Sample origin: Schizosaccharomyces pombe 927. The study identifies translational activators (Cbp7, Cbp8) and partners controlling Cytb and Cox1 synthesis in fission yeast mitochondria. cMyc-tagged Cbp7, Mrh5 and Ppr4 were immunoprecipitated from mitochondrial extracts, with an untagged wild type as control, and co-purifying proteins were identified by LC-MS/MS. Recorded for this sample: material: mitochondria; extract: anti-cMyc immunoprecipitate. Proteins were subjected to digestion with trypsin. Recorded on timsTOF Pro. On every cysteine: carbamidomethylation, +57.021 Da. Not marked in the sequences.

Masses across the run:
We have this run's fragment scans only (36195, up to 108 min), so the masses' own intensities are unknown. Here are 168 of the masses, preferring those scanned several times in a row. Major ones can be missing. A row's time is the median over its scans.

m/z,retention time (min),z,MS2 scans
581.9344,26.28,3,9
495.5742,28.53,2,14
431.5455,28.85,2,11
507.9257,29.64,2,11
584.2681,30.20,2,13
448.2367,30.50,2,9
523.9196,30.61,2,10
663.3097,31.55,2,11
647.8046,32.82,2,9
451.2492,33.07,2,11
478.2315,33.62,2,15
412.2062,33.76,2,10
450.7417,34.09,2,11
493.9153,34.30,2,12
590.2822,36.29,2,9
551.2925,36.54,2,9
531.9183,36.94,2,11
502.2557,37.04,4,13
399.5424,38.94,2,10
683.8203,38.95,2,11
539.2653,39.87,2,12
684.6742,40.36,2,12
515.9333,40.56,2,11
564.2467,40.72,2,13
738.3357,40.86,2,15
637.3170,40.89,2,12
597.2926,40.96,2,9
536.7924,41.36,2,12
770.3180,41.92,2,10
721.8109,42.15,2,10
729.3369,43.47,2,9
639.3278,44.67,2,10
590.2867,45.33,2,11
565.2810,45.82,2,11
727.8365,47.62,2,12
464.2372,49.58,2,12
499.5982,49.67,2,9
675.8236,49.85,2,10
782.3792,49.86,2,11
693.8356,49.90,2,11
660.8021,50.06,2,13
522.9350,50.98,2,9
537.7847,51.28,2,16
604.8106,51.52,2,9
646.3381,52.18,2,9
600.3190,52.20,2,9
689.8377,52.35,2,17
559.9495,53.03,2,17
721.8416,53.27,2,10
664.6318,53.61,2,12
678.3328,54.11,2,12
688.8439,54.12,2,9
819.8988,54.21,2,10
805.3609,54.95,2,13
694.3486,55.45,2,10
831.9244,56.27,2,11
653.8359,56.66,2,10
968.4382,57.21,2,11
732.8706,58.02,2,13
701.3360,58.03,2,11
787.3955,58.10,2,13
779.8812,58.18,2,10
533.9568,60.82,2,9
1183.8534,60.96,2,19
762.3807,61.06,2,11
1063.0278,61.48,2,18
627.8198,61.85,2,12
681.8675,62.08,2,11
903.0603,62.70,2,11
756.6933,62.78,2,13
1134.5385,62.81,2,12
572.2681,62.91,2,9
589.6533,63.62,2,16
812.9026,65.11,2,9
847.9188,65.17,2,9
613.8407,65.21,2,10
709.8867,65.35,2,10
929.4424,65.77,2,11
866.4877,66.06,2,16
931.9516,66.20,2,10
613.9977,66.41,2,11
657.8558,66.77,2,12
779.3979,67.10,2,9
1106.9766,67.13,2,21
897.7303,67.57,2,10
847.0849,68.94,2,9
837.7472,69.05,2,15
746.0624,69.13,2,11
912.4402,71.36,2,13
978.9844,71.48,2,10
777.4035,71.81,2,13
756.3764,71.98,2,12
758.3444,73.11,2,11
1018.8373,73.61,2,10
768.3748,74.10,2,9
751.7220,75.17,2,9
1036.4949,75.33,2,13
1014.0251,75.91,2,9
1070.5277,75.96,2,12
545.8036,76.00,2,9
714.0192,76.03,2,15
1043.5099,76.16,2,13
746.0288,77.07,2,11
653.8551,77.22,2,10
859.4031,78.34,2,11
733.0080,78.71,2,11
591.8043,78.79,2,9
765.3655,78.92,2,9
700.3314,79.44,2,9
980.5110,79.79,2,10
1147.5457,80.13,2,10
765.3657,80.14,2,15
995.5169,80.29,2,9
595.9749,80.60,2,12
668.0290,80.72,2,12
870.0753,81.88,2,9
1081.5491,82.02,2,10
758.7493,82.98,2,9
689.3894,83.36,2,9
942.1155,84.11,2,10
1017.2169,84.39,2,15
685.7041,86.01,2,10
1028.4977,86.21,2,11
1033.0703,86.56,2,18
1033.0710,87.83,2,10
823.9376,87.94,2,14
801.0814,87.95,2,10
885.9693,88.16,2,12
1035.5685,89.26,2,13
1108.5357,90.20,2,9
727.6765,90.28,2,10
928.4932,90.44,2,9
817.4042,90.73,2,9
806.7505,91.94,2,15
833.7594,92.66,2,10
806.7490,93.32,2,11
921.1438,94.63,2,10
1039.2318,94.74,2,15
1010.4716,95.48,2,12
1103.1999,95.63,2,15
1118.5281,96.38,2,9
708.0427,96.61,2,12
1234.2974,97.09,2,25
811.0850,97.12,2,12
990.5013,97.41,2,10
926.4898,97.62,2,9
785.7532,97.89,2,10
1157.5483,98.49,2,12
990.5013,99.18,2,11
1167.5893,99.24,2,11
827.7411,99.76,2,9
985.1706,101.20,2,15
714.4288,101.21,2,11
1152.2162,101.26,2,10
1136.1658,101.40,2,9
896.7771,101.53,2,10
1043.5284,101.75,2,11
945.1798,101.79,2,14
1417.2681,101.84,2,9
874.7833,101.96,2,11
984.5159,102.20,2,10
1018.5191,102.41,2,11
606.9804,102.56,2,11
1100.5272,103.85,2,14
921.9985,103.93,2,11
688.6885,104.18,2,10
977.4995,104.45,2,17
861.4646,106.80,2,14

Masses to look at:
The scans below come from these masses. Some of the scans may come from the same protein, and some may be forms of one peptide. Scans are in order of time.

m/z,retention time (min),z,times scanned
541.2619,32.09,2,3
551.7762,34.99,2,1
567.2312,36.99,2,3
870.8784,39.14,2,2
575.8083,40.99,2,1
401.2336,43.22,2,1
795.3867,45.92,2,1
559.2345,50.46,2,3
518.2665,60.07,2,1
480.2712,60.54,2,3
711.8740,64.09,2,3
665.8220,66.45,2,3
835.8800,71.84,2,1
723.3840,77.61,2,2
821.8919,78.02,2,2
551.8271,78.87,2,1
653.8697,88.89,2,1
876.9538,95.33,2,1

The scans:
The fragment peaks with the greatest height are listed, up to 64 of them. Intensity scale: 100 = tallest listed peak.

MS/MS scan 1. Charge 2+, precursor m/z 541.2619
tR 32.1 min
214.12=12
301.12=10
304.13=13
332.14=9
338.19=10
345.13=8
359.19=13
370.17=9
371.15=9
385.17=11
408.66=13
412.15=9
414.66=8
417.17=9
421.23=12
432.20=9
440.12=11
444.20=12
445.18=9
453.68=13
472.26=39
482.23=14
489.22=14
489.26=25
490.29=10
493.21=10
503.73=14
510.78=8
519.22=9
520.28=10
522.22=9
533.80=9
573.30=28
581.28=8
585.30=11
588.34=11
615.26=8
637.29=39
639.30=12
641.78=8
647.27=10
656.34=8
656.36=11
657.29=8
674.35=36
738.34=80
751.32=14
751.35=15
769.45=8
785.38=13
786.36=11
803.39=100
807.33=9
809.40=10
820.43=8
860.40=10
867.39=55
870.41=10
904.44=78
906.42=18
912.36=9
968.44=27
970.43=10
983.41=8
Candidate sequences:
  ITETTDVM[Oxidation]R (prob. 99%)
Ions assigned:
- 421.23: y3
- 472.26: y4-CH4SO
- 519.22: y4-NH3
- 573.30: y5-CH4SO
- 637.29: y5
- 674.35: y6-CH4SO
- 738.34: y6
- 803.39: y7-CH4SO
- 867.39: y7
- 904.44: y8-CH4SO
- 968.44: y8

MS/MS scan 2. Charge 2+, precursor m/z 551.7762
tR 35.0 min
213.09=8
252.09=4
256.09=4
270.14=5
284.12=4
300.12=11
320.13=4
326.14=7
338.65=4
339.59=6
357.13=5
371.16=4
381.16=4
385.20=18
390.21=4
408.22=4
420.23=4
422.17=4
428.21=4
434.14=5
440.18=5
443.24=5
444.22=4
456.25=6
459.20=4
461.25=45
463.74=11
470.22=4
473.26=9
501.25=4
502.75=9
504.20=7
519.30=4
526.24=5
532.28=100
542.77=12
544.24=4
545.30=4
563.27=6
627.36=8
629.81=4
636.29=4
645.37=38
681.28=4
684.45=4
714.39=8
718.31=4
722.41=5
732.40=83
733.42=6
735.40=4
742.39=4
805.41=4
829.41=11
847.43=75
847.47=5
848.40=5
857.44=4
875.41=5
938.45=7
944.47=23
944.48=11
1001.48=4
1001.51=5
Candidate sequences:
  TGPDSLAAQSR (prob. 99%)
Ions assigned:
- 300.12: PDS internal
- 371.16: b4
- 390.21: y3
- 440.18: b5-H2O
- 443.24: y4-H2O
- 444.22: y4-NH3
- 461.25: y4
- 463.74: y9-H2O^2+
- 501.25: y10^2+
- 532.28: y5
- 542.77: precursor-H2O^2+
- 627.36: y6-H2O
- 645.37: y6
- 714.39: y7-H2O
- 732.40: y7
- 829.41: y8-H2O
- 847.43: y8
- 944.48: y9
- 1001.51: y10

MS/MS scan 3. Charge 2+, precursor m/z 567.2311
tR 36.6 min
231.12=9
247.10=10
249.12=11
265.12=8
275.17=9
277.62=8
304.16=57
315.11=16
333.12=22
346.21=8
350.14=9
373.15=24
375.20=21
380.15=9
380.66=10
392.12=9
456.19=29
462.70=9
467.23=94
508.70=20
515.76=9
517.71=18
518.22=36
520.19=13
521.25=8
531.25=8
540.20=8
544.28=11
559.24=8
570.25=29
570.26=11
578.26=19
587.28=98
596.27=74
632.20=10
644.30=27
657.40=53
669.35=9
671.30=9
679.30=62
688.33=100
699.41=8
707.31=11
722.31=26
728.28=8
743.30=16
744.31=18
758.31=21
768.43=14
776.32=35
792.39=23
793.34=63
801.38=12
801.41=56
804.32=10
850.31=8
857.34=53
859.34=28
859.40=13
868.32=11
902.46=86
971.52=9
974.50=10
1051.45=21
Candidate sequences:
  EFNM[Oxidation]EYER (prob. 99%)
Ions assigned:
- 249.12: a2
- 304.16: y2
- 373.15: b3-H2O
- 467.23: y3
- 520.19: b4-H2O
- 578.26: y4-H2O
- 596.27: y4
- 679.30: y5-CH4SO
- 743.30: y5
- 793.34: y6-CH4SO
- 857.34: y6
Probably mixed in: CATITPDEAR/2 at m/z 567.27, with b3 333.12, y3 375.20, y5 587.28, y6 688.33, y7 801.41, y8 902.46

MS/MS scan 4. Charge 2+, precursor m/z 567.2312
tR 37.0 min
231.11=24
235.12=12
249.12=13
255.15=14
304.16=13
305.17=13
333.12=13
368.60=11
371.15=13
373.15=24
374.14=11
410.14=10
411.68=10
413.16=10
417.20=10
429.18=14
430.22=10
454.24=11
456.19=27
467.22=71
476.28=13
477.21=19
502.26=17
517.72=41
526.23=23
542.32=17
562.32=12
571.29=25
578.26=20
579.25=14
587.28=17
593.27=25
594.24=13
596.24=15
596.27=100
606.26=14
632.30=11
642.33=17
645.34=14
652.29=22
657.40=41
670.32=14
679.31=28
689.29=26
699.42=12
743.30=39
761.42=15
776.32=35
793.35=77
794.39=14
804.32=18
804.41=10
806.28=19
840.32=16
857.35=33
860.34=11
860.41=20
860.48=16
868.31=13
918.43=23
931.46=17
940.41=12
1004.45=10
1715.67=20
The same precursor as scan 3 and at about the same time. Recurring here: that scan's y2, y3, y4, y5 and y6.
Candidate sequences:
  EFNM[Oxidation]EYER (prob. 99%)
Ions assigned:
- 304.16: y2
- 373.15: b3-H2O
- 374.14: b3-NH3
- 429.18: y6^2+
- 467.22: y3
- 578.26: y4-H2O
- 579.25: y4-NH3
- 596.27: y4
- 679.31: y5-CH4SO
- 743.30: y5
- 793.35: y6-CH4SO
- 840.32: y6-NH3
- 857.35: y6

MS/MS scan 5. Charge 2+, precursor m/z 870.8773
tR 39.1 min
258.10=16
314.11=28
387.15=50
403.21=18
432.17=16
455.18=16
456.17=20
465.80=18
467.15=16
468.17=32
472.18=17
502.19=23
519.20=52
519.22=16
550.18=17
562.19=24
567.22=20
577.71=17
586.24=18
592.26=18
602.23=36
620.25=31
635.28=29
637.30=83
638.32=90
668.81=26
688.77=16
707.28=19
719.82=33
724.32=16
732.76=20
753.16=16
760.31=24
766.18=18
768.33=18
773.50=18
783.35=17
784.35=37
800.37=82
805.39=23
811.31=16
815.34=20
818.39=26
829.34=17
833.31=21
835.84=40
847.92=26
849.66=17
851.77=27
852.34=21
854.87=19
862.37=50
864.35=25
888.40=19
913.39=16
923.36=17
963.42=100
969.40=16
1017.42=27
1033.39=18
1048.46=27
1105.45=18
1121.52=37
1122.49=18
Candidate sequences:
  STSENTGTYYYANNR (prob. 90%)
Ions assigned:
- 258.10: b3-H2O
- 387.15: b4-H2O
- 403.21: y3
- 432.17: TSEN internal
- 502.19: b5-NH3
- 519.20: b5
- 602.23: b6-H2O
- 620.25: b6
- 637.30: y5
- 724.32: y12-H2O^2+
- 760.31: b8-H2O
- 768.33: y13-NH3^2+
- 783.35: y6-NH3
- 800.37: y6
- 862.37: precursor-NH3^2+
- 923.36: b9-H2O
- 963.42: y7
- 1121.52: y9

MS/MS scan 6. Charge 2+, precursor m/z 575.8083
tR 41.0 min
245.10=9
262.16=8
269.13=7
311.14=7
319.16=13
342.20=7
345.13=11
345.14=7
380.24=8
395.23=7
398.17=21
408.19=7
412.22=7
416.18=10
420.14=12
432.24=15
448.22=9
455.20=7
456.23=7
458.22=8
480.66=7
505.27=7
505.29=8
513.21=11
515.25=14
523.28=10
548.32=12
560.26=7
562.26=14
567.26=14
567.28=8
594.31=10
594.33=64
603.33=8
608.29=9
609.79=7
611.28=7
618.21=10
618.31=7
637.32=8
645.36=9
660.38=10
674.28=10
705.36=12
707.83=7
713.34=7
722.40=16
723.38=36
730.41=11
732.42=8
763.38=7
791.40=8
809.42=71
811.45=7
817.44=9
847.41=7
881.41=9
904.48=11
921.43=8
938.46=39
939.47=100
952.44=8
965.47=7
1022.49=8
Candidate sequences:
  LVESQAQFTK (prob. 99%)
Ions assigned:
- 342.20: b3
- 345.14: ESQ internal
- 395.23: y3
- 416.18: ESQA internal
- 448.22: AQFT internal
- 505.27: y4-H2O
- 523.28: y4
- 594.33: y5
- 705.36: y6-NH3
- 722.40: y6
- 791.40: y7-H2O
- 809.42: y7
- 921.43: y8-NH3
- 938.46: y8

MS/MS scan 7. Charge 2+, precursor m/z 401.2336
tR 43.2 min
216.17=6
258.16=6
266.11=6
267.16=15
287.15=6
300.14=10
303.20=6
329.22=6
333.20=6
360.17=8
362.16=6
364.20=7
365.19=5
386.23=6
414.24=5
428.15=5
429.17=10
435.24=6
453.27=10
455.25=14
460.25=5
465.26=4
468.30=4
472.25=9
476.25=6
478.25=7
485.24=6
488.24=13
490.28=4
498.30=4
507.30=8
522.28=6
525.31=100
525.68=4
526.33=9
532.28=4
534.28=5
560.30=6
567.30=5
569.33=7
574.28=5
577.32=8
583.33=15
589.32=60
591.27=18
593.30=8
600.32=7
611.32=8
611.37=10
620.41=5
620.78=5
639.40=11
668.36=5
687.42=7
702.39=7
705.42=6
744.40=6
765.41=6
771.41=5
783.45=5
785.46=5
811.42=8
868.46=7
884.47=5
Candidate sequences:
  VIGPLM[Oxidation]R (prob. 50%)
Ions assigned:
- 435.24: y3
- 525.31: y5-CH4SO
- 589.32: y5
- 702.39: y6

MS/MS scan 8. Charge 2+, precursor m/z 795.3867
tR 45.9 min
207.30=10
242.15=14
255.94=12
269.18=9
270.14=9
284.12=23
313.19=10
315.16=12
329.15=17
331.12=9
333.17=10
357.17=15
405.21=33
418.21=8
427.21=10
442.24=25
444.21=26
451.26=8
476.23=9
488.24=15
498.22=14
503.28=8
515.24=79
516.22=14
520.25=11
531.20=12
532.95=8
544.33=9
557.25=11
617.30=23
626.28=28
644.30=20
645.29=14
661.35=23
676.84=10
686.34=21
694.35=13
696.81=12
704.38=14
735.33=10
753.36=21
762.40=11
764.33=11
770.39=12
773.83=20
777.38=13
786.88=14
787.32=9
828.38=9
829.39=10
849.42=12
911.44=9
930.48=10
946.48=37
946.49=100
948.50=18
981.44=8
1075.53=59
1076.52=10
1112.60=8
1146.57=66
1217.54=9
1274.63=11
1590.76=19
Candidate sequences:
  SDIQAEPSTGTLENK (prob. 99%)
Ions assigned:
- 242.15: IQ internal
- 313.19: IQA internal
- 444.21: b4
- 498.22: b5-NH3
- 503.28: y4
- 515.24: b5
- 626.28: b6-H2O
- 661.35: y6
- 694.35: y13^2+
- 762.40: y7
- 786.88: precursor-NH3^2+
- 828.38: b8
- 849.42: y8
- 946.49: y9
- 1075.53: y10
- 1146.57: y11
- 1274.63: y12

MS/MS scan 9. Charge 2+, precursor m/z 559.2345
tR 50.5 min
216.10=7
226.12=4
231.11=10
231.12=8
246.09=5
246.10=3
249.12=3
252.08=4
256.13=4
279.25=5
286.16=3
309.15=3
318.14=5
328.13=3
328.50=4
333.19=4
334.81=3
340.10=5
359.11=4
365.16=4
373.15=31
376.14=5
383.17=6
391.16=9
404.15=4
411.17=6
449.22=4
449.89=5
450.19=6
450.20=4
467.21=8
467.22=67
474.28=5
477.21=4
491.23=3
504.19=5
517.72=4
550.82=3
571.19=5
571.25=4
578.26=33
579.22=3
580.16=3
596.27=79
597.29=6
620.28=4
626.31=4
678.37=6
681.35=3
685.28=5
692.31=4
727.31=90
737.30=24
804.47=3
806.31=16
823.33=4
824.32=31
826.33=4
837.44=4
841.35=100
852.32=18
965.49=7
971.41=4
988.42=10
Compared with scan 3, the neutral mass is about 15.99 Da lighter. Recurring here: that scan's y3 and y4. Moved by the same mass: that scan's y5 to 727.31, y6 to 841.35.
Candidate sequences:
  EFNMEYER (prob. 99%)
Ions assigned:
- 246.09: NM internal
- 249.12: a2
- 373.15: b3-H2O
- 391.16: b3
- 449.22: y3-H2O
- 450.20: y3-NH3
- 467.22: y3
- 504.19: b4-H2O
- 578.26: y4-H2O
- 596.27: y4
- 727.31: y5
- 824.32: y6-NH3
- 841.35: y6
- 988.42: y7

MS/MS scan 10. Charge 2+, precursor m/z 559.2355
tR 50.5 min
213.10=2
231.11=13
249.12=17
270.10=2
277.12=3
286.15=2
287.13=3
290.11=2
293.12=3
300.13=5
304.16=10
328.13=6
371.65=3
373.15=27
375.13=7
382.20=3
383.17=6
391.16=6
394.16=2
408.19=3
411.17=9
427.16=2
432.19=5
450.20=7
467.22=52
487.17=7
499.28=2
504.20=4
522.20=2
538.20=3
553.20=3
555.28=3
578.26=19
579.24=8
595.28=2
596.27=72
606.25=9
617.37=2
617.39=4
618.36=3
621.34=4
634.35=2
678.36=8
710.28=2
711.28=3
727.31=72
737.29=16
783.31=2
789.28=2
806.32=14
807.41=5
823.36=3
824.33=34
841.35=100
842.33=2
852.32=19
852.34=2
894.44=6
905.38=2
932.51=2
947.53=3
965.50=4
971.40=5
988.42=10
Same precursor as scan 9 and at about the same time. Recurring here: that scan's b3, y3, y4, y5, y6 and y7.
Candidate sequences:
  EFNMEYER (prob. 99%)
Ions assigned:
- 249.12: a2
- 277.12: b2
- 286.15: y2-H2O
- 287.13: y2-NH3
- 293.12: EY internal
- 304.16: y2
- 373.15: b3-H2O
- 375.13: NME internal
- 391.16: b3
- 450.20: y3-NH3
- 467.22: y3
- 504.20: b4-H2O
- 522.20: b4
- 578.26: y4-H2O
- 579.24: y4-NH3
- 596.27: y4
- 710.28: y5-NH3
- 727.31: y5
- 824.33: y6-NH3
- 841.35: y6
- 971.40: y7-NH3
- 988.42: y7

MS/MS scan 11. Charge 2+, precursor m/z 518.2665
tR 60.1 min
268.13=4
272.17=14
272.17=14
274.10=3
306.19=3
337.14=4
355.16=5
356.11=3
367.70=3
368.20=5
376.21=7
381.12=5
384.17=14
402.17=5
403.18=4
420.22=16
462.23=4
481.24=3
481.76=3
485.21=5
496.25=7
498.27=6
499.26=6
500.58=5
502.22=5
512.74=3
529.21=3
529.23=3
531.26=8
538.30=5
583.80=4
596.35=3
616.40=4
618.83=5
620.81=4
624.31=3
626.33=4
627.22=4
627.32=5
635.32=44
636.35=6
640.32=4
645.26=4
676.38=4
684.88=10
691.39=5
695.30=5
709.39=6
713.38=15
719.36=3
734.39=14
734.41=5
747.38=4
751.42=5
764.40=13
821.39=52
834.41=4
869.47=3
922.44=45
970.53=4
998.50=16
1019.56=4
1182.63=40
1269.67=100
Candidate sequences:
  LTWSQWSK (prob. 99%)
Ions assigned:
- 384.17: WSQ-H2O internal
- 402.17: WSQ internal
- 420.22: y3
- 531.26: y4-NH3
- 635.32: y5
- 821.39: y6
- 922.44: y7

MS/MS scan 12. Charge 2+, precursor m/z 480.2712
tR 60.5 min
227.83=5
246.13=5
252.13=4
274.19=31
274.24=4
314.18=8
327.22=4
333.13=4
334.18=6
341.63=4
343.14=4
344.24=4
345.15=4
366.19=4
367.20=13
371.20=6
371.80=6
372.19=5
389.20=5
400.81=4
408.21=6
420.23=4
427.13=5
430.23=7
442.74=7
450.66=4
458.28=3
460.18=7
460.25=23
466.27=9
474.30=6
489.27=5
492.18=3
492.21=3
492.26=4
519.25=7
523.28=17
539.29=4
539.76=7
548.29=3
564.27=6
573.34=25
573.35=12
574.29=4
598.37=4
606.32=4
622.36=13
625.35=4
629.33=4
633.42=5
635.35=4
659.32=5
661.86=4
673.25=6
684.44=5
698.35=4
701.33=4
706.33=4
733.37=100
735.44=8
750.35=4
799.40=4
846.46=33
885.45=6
Candidate sequences:
  ILCIADVR (prob. 99%)
Ions assigned:
- 274.19: y2
- 371.20: y3-H2O
- 372.19: y3-NH3
- 460.18: CIAD internal
- 460.25: y4
- 573.34: y5
- 733.37: y6
- 846.46: y7

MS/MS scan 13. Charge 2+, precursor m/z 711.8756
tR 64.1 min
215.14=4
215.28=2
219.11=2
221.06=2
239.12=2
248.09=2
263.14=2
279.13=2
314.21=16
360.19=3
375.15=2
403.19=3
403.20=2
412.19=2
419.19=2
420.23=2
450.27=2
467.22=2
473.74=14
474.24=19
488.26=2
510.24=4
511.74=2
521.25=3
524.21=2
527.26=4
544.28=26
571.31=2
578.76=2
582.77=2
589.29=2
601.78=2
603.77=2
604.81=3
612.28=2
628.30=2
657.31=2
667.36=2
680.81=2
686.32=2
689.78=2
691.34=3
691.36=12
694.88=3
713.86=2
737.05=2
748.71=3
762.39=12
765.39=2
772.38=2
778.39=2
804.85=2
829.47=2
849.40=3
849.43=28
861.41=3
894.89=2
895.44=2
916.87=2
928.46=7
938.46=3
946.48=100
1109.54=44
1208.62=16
Candidate sequences:
  TLVYPSAFPQGSR (prob. 99%)
Ions assigned:
- 215.14: b2
- 263.14: VY internal
- 314.21: b3
- 403.20: PSAF internal
- 473.74: y9^2+
- 527.26: y5-NH3
- 544.28: y5
- 604.81: y11^2+
- 691.36: y6
- 762.39: y7
- 849.43: y8
- 928.46: y9-H2O
- 946.48: y9
- 1109.54: y10
- 1208.62: y11

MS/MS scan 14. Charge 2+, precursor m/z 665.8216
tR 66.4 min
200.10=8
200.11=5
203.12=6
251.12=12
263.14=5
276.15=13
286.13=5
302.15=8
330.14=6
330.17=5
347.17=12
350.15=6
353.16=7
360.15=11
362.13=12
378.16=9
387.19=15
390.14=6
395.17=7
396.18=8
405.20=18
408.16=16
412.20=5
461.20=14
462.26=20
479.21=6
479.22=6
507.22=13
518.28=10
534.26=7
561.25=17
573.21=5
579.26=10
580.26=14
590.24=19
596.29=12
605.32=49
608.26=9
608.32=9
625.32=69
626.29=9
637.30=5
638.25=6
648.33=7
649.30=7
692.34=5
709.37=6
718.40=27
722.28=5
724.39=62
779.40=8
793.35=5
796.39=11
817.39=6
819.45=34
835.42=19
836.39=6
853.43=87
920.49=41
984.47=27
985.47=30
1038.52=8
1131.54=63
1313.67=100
Candidate sequences:
  AQFMEVYDTVK (prob. 99%)
Ions assigned:
- 200.10: b2
- 330.14: b3-NH3
- 347.17: b3
- 462.26: y4
- 507.22: FMEV internal
- 625.32: y5
- 724.39: y6
- 835.42: y7-H2O
- 853.43: y7
- 984.47: y8
- 985.47: y8 M+1
- 1131.54: y9
Probably mixed in: QPWTTLSIEEK/2 at m/z 666.35, with y2 276.15, y3 405.20, b3 412.20, y4 518.28, y5 605.32, y6 718.40, y8 920.49

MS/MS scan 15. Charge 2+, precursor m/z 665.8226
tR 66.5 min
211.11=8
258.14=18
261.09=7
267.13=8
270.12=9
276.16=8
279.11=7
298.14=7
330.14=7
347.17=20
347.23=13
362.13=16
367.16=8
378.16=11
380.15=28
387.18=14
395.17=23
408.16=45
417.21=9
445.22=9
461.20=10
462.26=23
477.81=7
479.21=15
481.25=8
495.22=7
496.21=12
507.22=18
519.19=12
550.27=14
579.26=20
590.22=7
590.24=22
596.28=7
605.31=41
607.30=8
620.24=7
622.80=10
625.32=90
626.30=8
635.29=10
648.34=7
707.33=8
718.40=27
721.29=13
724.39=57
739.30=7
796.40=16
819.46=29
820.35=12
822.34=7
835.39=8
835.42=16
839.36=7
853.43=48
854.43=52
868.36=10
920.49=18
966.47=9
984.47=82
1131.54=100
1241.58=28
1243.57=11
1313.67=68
The same precursor as scan 14 and at about the same time. Shared peaks include that scan's b3, y4, y5, y6, y7, y8 and y9.
Candidate sequences:
  AQFMEVYDTVK (prob. 99%)
Ions assigned:
- 261.09: ME internal
- 330.14: b3-NH3
- 347.17: b3
- 347.23: y3
- 378.16: VYD internal
- 380.15: YDT internal
- 408.16: FME internal
- 445.22: y4-NH3
- 462.26: y4
- 590.22: b5-NH3
- 607.30: y5-H2O
- 625.32: y5
- 724.39: y6
- 835.42: y7-H2O
- 853.43: y7
- 854.43: y7 M+1
- 966.47: y8-H2O
- 984.47: y8
- 1131.54: y9
- 1241.58: y10-H2O

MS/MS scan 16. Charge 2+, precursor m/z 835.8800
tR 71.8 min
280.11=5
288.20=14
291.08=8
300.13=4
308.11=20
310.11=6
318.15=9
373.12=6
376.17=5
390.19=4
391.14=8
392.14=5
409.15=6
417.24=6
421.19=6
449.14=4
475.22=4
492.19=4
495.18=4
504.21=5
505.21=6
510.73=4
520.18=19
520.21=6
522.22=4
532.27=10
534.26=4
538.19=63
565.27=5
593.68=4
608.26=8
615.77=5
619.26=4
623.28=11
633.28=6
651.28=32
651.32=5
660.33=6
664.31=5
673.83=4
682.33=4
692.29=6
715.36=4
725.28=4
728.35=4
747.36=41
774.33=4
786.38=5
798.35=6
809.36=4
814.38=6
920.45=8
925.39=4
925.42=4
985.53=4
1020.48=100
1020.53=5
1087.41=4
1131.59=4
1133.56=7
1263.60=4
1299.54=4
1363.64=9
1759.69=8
Candidate sequences:
  FCTEIWSSQDEIR (prob. 99%)
Ions assigned:
- 280.11: a2
- 288.20: y2
- 308.11: b2
- 391.14: b3-H2O
- 409.15: b3
- 417.24: y3
- 510.73: y8^2+
- 520.18: b4-H2O
- 532.27: y4
- 538.19: b4
- 623.28: y10-NH3^2+
- 633.28: b5-H2O
- 651.28: b5
- 660.33: y5
- 682.33: y11^2+
- 747.36: y6
- 1020.48: y8
- 1133.56: y9
- 1363.64: y11

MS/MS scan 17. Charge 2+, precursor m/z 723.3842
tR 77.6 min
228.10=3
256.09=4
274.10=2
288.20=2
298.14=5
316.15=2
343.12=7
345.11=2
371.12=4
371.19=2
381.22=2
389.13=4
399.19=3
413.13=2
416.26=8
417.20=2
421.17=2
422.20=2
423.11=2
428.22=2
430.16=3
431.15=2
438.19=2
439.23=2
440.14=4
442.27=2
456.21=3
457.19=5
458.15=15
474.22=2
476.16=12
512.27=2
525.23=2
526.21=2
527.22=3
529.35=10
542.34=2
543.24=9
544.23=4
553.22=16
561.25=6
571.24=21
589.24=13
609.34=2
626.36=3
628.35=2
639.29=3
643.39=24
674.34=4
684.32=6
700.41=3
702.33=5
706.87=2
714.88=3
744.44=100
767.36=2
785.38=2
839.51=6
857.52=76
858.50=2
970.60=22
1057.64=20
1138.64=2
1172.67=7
Candidate sequences:
  DGTDSLITNIQIR (prob. 99%)
Ions assigned:
- 256.09: b3-H2O
- 274.10: b3
- 288.20: y2
- 316.15: DSL internal
- 371.12: b4-H2O
- 389.13: b4
- 416.26: y3
- 417.20: TDSL internal
- 442.27: LITN internal
- 458.15: b5-H2O
- 476.16: b5
- 529.35: y4
- 561.25: a6
- 571.24: b6-H2O
- 589.24: b6
- 626.36: y5-NH3
- 628.35: y11-H2O^2+
- 643.39: y5
- 674.34: a7
- 684.32: b7-H2O
- 702.33: b7
- 744.44: y6
- 839.51: y7-H2O
- 857.52: y7
- 970.60: y8
- 1057.64: y9
- 1172.67: y10

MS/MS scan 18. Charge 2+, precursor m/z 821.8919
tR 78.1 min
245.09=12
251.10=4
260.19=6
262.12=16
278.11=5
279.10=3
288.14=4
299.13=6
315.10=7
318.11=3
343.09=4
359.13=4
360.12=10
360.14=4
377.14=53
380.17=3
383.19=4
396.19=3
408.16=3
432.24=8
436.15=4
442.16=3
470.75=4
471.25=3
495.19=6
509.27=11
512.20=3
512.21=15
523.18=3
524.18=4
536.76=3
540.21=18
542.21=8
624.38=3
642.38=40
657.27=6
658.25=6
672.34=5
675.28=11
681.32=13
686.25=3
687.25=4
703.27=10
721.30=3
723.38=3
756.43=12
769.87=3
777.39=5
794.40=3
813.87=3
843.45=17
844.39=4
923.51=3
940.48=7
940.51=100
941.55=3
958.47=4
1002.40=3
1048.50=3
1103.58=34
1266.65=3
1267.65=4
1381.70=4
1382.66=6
Candidate sequences:
  NFDYYPSNPIGDLK (prob. 99%)
Ions assigned:
- 245.09: b2-NH3
- 260.19: y2
- 262.12: b2
- 299.13: PSN internal
- 359.13: b3-H2O
- 360.12: b3-NH3
- 377.14: b3
- 383.19: PIGD internal
- 396.19: PSNP internal
- 432.24: y4
- 442.16: DYY internal
- 470.75: y9^2+
- 509.27: PSNPI internal
- 512.21: a4
- 523.18: b4-NH3
- 540.21: b4
- 624.38: y6-H2O
- 642.38: y6
- 675.28: a5
- 686.25: b5-NH3
- 703.27: b5
- 756.43: y7
- 843.45: y8
- 940.51: y9
- 1103.58: y10
- 1266.65: y11
- 1267.65: y11 M+1

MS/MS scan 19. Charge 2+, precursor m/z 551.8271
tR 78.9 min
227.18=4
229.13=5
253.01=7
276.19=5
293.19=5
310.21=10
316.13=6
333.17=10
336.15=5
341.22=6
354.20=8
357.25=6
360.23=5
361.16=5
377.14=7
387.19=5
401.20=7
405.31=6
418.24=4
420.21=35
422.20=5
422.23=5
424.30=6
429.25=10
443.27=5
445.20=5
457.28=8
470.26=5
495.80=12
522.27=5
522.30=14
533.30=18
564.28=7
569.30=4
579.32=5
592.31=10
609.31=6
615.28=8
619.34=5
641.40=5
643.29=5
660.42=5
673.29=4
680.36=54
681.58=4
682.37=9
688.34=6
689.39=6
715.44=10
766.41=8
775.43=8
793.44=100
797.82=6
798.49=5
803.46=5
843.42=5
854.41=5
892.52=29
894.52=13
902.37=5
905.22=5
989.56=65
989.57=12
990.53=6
Candidate sequences:
  LPVLFLSGEK (prob. 99%)
Ions assigned:
- 310.21: b3
- 333.17: y3
- 360.23: VLF internal
- 387.19: LSGE internal
- 420.21: y4
- 457.28: PVLF internal
- 533.30: y5
- 680.36: y6
- 775.43: y7-H2O
- 793.44: y7
- 892.52: y8
- 989.57: y9

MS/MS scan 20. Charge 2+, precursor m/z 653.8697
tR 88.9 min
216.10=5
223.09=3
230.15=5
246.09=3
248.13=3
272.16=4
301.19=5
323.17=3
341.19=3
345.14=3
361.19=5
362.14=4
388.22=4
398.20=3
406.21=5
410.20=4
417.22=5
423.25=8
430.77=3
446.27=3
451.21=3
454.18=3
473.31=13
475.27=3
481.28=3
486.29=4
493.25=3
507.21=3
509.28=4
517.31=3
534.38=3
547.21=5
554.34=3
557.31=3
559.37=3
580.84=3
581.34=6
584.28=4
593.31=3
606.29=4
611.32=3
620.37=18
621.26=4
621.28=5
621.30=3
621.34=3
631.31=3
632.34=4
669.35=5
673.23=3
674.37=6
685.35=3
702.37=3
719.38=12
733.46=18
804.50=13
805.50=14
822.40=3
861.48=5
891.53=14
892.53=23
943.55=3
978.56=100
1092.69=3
Candidate sequences:
  AGSLSSAIFNVLK (prob. 99%)
Ions assigned:
- 216.10: b3
- 272.16: SAI internal
- 398.20: b5-H2O
- 446.27: y8^2+
- 473.31: y4
- 580.84: y11-H2O^2+
- 581.34: y11-NH3^2+
- 620.37: y5
- 669.35: b8-H2O
- 733.46: y6
- 804.50: y7
- 891.53: y8
- 978.56: y9

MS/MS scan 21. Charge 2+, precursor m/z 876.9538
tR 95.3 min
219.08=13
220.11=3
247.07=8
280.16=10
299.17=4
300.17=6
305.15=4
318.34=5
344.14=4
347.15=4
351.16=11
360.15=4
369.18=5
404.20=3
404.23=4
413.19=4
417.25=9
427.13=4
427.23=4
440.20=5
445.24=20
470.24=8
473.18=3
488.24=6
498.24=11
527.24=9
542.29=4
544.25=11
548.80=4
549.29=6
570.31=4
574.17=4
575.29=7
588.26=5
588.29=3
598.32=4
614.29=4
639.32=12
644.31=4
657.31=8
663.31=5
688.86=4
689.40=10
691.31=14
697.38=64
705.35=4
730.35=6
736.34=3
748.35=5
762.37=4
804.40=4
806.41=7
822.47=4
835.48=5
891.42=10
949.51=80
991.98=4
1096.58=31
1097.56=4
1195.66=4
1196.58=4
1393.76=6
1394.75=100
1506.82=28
Candidate sequences:
  DMIPTVFPYGGSIISR (prob. 90%)
Ions assigned:
- 219.08: a2
- 247.07: b2
- 445.24: PTVF internal
- 542.29: PTVFP internal
- 548.80: y10^2+
- 598.32: y11^2+
- 639.32: b6-H2O
- 688.86: y13-NH3^2+
- 689.40: y7
- 697.38: y13^2+
- 804.40: b7
- 949.51: y9
- 1096.58: y10
- 1195.66: y11
- 1393.76: y13
- 1506.82: y14

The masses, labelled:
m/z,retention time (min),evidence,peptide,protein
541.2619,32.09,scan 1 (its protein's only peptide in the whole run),ITETTDVM[Oxidation]R,SPAC13G6.05c (rests on one peptide)
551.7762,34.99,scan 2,TGPDSLAAQSR,ptp4
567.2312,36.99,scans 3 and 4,EFNM[Oxidation]EYER,bem46
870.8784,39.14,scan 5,STSENTGTYYYANNR,SPBC16H5.12c
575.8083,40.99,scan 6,LVESQAQFTK,SPBC16H5.12c
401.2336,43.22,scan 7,VIGPLM[Oxidation]R (uncertain),"ptp4, if the peptide is right"
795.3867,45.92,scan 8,SDIQAEPSTGTLENK,SPBC16H5.12c
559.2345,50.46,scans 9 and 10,EFNMEYER,bem46
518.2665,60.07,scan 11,LTWSQWSK,ptp4
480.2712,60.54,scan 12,ILCIADVR,SPBC16H5.12c
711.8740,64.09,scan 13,TLVYPSAFPQGSR,bem46
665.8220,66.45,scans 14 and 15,AQFMEVYDTVK,SPBC16H5.12c
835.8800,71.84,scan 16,FCTEIWSSQDEIR,bem46
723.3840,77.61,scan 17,DGTDSLITNIQIR,SPBC16H5.12c
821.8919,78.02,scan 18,NFDYYPSNPIGDLK,SPBC16H5.12c
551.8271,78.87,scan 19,LPVLFLSGEK,bem46
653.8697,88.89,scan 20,AGSLSSAIFNVLK,bem46
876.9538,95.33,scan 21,DMIPTVFPYGGSIISR,bem46

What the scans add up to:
- Scans 2 and 11: 2 peptides of CTP-dependent diacylglycerol kinase 1 (ptp4, P87170). These scans cover residues 5-12 and 165-175 of its 218 residues. Scan 7 may belong here too.
- Scans 3, 4, 9, 10, 13, 16, 19, 20 and 21: 6 peptides of Protein bem46 (bem46, P54069). These scans cover residues 2-14, 37-49, 57-64, 199-227 and 232-241 of its 299 residues.
- Scans 5, 6, 8, 12, 14, 15, 17 and 18: 7 peptides of Uncharacterized protein C16H5.12c (SPBC16H5.12c, O42947). These scans cover residues 8-22, 51-58, 116-129, 316-326, 425-449 and 613-625 of its 737 residues.